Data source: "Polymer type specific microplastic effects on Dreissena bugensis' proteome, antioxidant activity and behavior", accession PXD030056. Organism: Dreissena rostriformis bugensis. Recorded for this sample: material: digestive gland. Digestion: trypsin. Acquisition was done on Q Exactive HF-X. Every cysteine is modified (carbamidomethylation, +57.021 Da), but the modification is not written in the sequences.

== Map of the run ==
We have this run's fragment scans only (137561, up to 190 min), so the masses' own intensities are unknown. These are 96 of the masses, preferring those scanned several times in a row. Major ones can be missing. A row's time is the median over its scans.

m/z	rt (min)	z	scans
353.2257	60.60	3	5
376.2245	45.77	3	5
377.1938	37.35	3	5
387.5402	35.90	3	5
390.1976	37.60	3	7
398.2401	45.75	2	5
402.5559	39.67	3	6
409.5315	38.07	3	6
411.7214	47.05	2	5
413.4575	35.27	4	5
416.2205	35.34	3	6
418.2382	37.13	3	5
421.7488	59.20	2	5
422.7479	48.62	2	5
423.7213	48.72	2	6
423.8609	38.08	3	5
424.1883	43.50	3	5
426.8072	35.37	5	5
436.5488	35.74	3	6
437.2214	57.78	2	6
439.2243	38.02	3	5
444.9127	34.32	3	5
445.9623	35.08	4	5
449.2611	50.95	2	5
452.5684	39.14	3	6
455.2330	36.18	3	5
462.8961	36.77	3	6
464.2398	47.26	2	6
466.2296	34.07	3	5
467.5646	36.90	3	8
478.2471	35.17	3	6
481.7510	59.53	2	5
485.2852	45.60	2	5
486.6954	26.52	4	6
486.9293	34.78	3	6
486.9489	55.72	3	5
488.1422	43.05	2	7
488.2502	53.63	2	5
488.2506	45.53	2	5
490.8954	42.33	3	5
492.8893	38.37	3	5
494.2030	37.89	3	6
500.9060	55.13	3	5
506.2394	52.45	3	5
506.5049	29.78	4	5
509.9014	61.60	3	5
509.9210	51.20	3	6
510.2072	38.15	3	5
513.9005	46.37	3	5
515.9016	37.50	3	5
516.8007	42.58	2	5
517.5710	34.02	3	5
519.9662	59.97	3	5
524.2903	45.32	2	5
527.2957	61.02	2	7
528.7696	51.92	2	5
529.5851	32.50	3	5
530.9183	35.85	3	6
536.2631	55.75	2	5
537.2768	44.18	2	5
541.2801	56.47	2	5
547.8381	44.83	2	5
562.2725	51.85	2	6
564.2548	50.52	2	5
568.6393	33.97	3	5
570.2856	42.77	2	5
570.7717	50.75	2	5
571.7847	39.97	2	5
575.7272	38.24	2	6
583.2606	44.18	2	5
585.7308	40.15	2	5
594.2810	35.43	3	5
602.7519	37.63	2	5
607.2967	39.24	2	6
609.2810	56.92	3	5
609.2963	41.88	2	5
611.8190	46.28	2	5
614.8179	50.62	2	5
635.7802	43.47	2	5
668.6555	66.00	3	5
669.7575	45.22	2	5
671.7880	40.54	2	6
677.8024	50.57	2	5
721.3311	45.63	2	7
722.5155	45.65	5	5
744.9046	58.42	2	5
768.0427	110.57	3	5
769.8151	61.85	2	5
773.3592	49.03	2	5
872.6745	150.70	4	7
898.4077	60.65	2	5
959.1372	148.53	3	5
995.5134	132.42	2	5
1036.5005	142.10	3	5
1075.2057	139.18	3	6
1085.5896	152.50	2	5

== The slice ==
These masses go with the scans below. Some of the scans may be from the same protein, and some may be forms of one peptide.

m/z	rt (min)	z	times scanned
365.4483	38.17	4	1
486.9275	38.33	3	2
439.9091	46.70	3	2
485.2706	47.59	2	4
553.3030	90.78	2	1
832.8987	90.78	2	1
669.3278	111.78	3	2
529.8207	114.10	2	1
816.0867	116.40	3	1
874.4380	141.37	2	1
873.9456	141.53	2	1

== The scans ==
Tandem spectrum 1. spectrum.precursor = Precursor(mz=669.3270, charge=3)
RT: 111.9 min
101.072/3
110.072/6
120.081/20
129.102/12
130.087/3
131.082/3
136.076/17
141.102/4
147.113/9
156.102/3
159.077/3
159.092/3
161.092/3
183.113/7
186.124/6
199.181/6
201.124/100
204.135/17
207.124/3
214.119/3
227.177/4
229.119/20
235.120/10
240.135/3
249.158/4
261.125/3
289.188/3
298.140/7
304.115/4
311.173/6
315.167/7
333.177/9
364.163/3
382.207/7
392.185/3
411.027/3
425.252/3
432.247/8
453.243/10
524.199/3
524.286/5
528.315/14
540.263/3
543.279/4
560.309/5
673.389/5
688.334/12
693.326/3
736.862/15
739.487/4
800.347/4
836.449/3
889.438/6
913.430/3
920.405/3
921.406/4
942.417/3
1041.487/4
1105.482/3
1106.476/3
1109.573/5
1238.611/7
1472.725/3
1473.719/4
Fragment annotation: y1+ +K (147.113), y2+ +G (204.135), y3+ +E (333.177), y4+ +V (432.247), y5+ +Q (560.309), y6+ +L (673.389), y7+ +Y (836.449), y9+ +CL (1109.573), y10+ +E (1238.611), y11++ +H (688.334), y12+ +P (1472.725), y12++ (736.862), y15++ +SAF (889.438), b2+ +DL (229.119), y1-H2O+ (129.102), y1-NH3+ (130.087), y2-H2O+ (186.124), y3-H2O+ (315.167), y5-NH3+ (543.279), b3-H2O+ (298.140), a2+ (201.124), int. SA-CO (131.082), int. SA (159.077), int. PH-CO (207.124), int. PH (235.120), int. PHE (364.163), imm(Q) (101.072), imm(H) (110.072), imm(F) (120.081), imm(Y) (136.076), y12+ M+1 (1473.719)
What it could be:
#1 DLSAFPHECLYLQVEGK	confident, 99%

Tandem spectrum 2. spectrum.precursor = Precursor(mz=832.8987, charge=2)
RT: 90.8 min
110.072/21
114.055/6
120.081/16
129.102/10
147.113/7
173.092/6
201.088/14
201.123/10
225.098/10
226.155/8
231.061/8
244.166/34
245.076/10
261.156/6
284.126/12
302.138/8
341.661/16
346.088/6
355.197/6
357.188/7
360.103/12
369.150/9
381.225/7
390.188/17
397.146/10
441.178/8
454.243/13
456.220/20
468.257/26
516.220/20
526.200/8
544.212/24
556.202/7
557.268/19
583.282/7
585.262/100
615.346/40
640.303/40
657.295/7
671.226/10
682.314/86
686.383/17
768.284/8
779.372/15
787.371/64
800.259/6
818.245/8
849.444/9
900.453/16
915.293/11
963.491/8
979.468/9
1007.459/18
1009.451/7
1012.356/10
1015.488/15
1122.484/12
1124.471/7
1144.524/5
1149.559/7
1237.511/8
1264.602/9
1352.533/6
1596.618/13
Fragment annotation: y1+ +K (147.113), y2+ +N (261.156), y6+ (615.346), y7+ +A (686.383), y8+ +Y (849.444), y9+ +N (963.491), y10+ +W (1149.559), y11+ +D (1264.602), b2+ +AE (201.088), b3+ +T (302.138), b5+ +VD (516.220), y1-H2O+ (129.102), b3-H2O+ (284.126), a2+ (173.092)
What it could be:
#1 AETVDWNYAPSGLNK	confident, 99%

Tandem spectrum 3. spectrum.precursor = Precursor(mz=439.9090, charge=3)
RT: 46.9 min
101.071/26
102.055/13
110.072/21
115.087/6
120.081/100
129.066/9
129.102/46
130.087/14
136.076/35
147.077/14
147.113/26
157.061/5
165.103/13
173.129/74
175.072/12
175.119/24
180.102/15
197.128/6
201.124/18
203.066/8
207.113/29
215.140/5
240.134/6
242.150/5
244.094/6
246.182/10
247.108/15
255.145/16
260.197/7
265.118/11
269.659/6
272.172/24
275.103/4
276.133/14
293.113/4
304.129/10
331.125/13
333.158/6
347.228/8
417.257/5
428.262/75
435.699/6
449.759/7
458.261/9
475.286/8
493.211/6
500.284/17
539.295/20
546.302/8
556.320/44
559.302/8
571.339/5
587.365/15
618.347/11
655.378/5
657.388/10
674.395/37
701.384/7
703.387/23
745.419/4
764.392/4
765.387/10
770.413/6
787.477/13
Fragment annotation: none made
What it could be: unknown

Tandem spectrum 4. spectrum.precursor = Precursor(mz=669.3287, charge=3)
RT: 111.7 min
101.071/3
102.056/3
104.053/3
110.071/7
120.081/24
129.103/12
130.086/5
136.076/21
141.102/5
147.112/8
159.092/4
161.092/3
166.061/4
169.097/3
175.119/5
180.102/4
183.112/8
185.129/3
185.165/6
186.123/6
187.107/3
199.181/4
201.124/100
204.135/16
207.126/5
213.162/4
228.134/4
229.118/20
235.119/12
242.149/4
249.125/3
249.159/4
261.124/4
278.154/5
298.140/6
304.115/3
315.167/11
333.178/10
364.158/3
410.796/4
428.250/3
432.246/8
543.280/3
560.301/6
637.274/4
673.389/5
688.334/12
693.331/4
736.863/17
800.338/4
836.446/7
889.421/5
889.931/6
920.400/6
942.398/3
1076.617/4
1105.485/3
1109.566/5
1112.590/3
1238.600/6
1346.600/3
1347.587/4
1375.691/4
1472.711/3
Same precursor as scan 1 and at about the same time. Shared peaks include that scan's y6+, y7+, y9+, y10+, y11++, y12+, y12++ and y15++.
Fragment annotation: y1+ +K (147.112), y2+ +G (204.135), y3+ +E (333.178), y4+ +V (432.246), y5+ +Q (560.301), y6+ +L (673.389), y7+ +Y (836.446), y9+ +CL (1109.566), y10+ +E (1238.600), y11+ +H (1375.691), y11++ (688.334), y12+ +P (1472.711), y12++ (736.863), y15++ +SAF (889.421), b2+ +DL (229.118), y1-H2O+ (129.103), y1-NH3+ (130.086), y2-H2O+ (186.123), y2-NH3+ (187.107), y3-H2O+ (315.167), y5-NH3+ (543.280), b3-H2O+ (298.140), a2+ (201.124), int. QV (228.134), int. PH (235.119), int. LQ (242.149), int. PHE (364.158), int. PHECL (637.274), int. PHECLY (800.338), imm(Q) (101.071), imm(E) (102.056), imm(H) (110.071), imm(F) (120.081), imm(Y) (136.076), y15++ M+1 (889.931)
What it could be:
#1 DLSAFPHECLYLQVEGK	confident, 99%

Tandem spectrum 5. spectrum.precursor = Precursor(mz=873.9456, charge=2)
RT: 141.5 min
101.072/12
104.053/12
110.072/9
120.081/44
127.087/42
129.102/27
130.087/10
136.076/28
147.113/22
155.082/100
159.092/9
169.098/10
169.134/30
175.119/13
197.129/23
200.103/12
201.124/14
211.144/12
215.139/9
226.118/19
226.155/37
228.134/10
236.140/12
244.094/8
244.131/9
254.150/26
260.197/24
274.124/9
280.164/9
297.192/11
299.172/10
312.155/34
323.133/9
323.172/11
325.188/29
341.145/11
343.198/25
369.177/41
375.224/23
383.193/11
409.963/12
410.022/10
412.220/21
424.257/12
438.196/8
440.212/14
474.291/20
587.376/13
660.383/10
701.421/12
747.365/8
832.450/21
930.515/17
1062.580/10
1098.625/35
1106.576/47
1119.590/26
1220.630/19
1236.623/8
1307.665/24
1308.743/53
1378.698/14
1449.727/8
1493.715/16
Fragment annotation: y1+ +K (147.113), y2+ +L (260.197), y3+ +D (375.224), y4+ +V (474.291), y5+ +L (587.376), y6+ +N (701.421), y7+ +M (832.450), y9+ +MV (1062.580), y10+ +G (1119.590), y11+ +T (1220.630), y12+ +S (1307.665), y13+ +A (1378.698), y14+ +D (1493.715), y14++ (747.365), b2+ +GP (155.082), b3+ +V (254.150), b4+ +D (369.177), b5+ +A (440.212), y1-H2O+ (129.102), y1-NH3+ (130.087), b3-H2O+ (236.140), a2+ (127.087), a3+ (226.155), a5+ (412.220), int. PV-CO (169.134), int. PV (197.129), int. NL (228.134), int. PVD (312.155), int. PVDA (383.193), imm(M) (104.053)
What it could be:
#1 GPVDASTGMVMNLVDLK	confident, 99%

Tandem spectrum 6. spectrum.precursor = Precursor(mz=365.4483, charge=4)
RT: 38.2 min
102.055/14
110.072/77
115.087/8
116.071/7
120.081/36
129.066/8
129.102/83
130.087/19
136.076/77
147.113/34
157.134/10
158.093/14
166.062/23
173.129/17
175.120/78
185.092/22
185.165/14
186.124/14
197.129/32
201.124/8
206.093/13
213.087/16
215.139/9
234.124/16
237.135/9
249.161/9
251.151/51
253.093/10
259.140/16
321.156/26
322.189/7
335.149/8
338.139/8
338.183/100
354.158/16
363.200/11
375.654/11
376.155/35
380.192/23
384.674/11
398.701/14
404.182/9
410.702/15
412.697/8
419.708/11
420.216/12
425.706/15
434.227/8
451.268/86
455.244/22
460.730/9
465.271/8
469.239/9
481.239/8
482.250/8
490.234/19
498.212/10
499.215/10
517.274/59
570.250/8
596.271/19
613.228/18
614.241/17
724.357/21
Fragment annotation: y1+ +R (175.120), y2+ +Y (338.183), y3+ +I (451.268), b2+ +LH (251.151), b3+ +E (380.192), b4+ +T (481.239), b5+ +D (596.271), b6+ +K (724.357), b7++ +N (419.708), b8++ +V (469.239), y1-NH3+ (158.093), y2-NH3+ (321.156), b7-H2O++ (410.702), b8-NH3++ (460.730), imm(E) (102.055), imm(H) (110.072), imm(Y) (136.076)
What it could be:
#1 LHETDKNVAIYR	confident, 99%

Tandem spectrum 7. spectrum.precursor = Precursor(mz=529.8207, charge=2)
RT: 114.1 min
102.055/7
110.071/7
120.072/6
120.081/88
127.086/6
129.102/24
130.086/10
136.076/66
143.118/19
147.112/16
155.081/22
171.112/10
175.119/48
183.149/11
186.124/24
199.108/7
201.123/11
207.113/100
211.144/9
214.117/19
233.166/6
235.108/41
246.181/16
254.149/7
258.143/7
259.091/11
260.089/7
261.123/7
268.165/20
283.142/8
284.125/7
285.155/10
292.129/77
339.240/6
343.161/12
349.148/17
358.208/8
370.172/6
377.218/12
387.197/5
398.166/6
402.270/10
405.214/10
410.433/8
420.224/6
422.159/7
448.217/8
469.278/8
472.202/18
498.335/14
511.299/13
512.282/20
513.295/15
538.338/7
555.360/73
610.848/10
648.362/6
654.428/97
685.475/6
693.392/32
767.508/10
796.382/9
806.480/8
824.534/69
Fragment annotation: y1+ +R (175.119), y4+ +PLL (498.335), y5+ +G (555.360), y6+ +V (654.428), y7+ +I (767.508), y8+ +G (824.534), b2+ +SF (235.108), b3+ +G (292.129), b4+ +I (405.214), y5-NH3+ (538.338), a2+ (207.113), a4+ (377.218), int. GP-CO (127.086), int. GI-CO (143.118), int. GP (155.081), int. GI (171.112), int. PL-CO (183.149), int. PL (211.144), int. VGP (254.149), int. GPL (268.165), imm(F) (120.081)
What it could be:
#1 SFGIVGPLLR	confident, 99%

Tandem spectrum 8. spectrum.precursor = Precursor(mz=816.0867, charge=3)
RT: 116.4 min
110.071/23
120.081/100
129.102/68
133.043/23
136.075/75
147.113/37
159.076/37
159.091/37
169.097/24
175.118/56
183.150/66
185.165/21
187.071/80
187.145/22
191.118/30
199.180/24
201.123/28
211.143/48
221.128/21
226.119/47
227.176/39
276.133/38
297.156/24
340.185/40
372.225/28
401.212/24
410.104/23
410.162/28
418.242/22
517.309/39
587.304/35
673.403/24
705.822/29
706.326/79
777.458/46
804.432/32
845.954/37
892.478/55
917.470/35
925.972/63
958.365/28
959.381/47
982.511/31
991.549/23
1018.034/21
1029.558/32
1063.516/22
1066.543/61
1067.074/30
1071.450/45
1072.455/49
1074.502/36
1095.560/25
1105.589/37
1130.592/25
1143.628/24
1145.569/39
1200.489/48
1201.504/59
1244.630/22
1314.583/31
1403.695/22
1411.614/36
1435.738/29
Fragment annotation: y1+ +R (175.118), y4+ +VGS (418.242), y5+ +V (517.309), y7+ +FI (777.458), y8+ +D (892.478), y9+ +V (991.549), y10+ +N (1105.589), y13+ +SDK (1435.738), y16++ +ALA (845.954), y17++ +C (925.972), y18++ +I (982.511), y19++ +A (1018.034), y20++ +P (1066.543), y22++ +AG (1130.592), b2+ +GE (187.071), y4-NH3+ (401.212), y17-NH3++ (917.470), a2+ (159.076), int. AGP (226.119), int. AGPA (297.156), imm(F) (120.081), imm(C(cam)) (133.043)
What it could be:
#1 GEAGPAICALASDKNVDFIVVGSR	confident, 99%

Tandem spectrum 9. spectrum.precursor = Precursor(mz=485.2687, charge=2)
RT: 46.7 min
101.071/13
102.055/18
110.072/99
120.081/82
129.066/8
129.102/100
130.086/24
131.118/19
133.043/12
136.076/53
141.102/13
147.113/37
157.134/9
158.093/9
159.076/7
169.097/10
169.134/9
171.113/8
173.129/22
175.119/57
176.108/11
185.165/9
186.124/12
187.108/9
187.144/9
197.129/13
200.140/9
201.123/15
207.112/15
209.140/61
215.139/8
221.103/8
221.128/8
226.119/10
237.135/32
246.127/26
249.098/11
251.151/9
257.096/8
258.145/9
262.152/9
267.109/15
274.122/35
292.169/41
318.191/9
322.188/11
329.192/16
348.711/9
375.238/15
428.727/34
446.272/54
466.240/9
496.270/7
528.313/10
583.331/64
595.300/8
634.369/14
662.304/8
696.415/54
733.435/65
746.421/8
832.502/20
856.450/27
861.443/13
Fragment annotation: y1+ +R (175.119), y2+ +S (262.152), y3+ +I (375.238), y4+ +A (446.272), y5+ +H (583.331), y5++ (292.169), y6+ +L (696.415), y6++ (348.711), y7+ +C (856.450), y7++ (428.727), b2+ +IC (274.122), b5+ +LHA (595.300), y1-NH3+ (158.093), a2+ (246.127), int. LHA (322.188), imm(H) (110.072), imm(C(cam)) (133.043)
What it could be:
#1 ICLHAISR	confident, 99%

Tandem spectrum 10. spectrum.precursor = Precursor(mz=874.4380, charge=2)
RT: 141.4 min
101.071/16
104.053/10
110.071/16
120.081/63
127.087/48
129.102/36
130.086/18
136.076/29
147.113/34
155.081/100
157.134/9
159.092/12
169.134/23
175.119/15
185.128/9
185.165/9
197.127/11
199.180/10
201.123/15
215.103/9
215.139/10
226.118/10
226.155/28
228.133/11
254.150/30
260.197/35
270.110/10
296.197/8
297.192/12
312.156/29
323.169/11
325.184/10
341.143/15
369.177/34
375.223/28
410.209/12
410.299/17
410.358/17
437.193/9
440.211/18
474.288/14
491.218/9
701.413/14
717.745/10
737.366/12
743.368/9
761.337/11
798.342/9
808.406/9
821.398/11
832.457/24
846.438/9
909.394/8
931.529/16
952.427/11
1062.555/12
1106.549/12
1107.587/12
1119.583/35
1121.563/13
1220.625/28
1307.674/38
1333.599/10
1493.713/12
Fragment annotation: y1+ +K (147.113), y2+ +L (260.197), y3+ +D (375.223), y4+ +V (474.288), y6+ +NL (701.413), y7+ +M (832.457), y8+ +V (931.529), y9+ +M (1062.555), y10+ +G (1119.583), y11+ +T (1220.625), y12+ +S (1307.674), y14+ +DA (1493.713), b2+ +GP (155.081), b3+ +V (254.150), b4+ +D (369.177), b5+ +A (440.211), y1-H2O+ (129.102), y1-NH3+ (130.086), b9-H2O+ (798.342), a2+ (127.087), a3+ (226.155), int. PV-CO (169.134), int. PV (197.127), int. VD (215.103), int. NL (228.133), int. PVD (312.156), imm(M) (104.053)
What it could be:
#1 GPVDASTGMVMNLVDLK picked at isotope +1	confident, 99%

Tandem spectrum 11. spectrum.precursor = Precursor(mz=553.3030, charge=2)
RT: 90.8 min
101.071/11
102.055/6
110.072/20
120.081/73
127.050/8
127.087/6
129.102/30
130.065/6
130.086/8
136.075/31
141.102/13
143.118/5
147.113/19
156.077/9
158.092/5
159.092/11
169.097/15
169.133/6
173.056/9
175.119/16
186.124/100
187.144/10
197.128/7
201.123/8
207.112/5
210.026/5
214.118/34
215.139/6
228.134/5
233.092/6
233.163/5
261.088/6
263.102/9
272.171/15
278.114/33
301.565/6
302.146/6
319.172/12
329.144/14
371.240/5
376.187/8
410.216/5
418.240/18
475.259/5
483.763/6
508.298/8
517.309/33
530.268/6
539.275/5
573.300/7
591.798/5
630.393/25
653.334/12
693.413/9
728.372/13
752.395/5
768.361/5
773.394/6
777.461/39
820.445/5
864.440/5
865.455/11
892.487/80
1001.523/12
Relative to scan 8, this peptide measures about 1340.65 Da lighter. Shared peaks include scan 8's y1+, y4+, y5+, y7+ and y8+.
Fragment annotation: y1+ +R (175.119), y3+ +GS (319.172), y4+ +V (418.240), y5+ +V (517.309), y6+ +I (630.393), y7+ +F (777.461), y8+ +D (892.487), b2+ +NV (214.118), b3+ +D (329.144), y1-NH3+ (158.092), y3-NH3+ (302.146), a2+ (186.124), int. DF (263.102), int. DFI (376.187), imm(F) (120.081)
What it could be:
#1 NVDFIVVGSR	confident, 99%

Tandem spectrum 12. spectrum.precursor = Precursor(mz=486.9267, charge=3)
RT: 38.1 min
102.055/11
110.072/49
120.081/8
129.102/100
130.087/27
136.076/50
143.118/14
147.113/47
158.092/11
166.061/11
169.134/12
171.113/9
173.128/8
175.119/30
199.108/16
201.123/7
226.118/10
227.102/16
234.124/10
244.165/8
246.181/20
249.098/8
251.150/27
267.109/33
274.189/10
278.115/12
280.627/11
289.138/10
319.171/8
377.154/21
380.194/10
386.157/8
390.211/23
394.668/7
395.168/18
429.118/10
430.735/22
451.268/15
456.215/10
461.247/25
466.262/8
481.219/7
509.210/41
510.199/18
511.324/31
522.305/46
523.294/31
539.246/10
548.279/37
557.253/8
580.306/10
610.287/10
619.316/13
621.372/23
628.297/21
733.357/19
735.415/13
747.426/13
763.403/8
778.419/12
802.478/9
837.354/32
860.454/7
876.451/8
The same neutral mass as scan 6, at another charge and at about the same time. Recurring here: that scan's b2+, b3+, y1+ and y3+.
Fragment annotation: y1+ +R (175.119), y3+ +IY (451.268), y4+ +A (522.305), y5+ +V (621.372), y6+ +N (735.415), b2+ +LH (251.150), b3+ +E (380.194), y1-NH3+ (158.092), imm(E) (102.055), imm(H) (110.072), imm(Y) (136.076)
What it could be:
#1 LHETDKNVAIYR	confident, 99%

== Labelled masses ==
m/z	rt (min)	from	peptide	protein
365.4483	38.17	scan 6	LHETDKNVAIYR	6-pyruvoyltetrahydropterin synthase (A0A9D4MY53)
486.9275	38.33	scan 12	LHETDKNVAIYR	6-pyruvoyltetrahydropterin synthase (A0A9D4MY53)
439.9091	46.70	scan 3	unknown	-
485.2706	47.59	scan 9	ICLHAISR	Methylosome subunit pICln (A0A9D4G2A2)
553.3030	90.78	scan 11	NVDFIVVGSR	UspA domain-containing protein (A0A9D4KPW4)
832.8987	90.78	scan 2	AETVDWNYAPSGLNK	Plastocyanin-like domain-containing protein (A0A9D4M787)
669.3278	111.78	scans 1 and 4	DLSAFPHECLYLQVEGK	Methylosome subunit pICln (A0A9D4G2A2)
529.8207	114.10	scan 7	SFGIVGPLLR	Plastocyanin-like domain-containing protein (A0A9D4M787)
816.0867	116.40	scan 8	GEAGPAICALASDKNVDFIVVGSR	UspA domain-containing protein (A0A9D4KPW4)
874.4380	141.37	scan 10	GPVDASTGMVMNLVDLK picked at isotope +1	6-pyruvoyltetrahydropterin synthase (A0A9D4MY53)
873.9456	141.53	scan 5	GPVDASTGMVMNLVDLK	6-pyruvoyltetrahydropterin synthase (A0A9D4MY53)

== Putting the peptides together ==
- Scans 1, 4 and 9: 2 peptides of Methylosome subunit pICln (DPMN_136187, A0A9D4G2A2, Dreissena polymorpha). These scans cover residues 68-92 of its 217 residues.
- Scans 2 and 7: 2 peptides of Plastocyanin-like domain-containing protein (DPMN_034650, A0A9D4M787, Dreissena polymorpha). These scans cover residues 82-91 and 371-385 of its 987 residues.
- Scans 5, 6, 10 and 12: 2 peptides of 6-pyruvoyltetrahydropterin synthase (DPMN_008313, A0A9D4MY53, Dreissena polymorpha). These scans cover residues 77-93 and 148-159 of its 163 residues.
- Scans 8 and 11: 2 peptides of UspA domain-containing protein (DPMN_117032, A0A9D4KPW4, Dreissena polymorpha). These scans cover residues 115-138 of its 215 residues.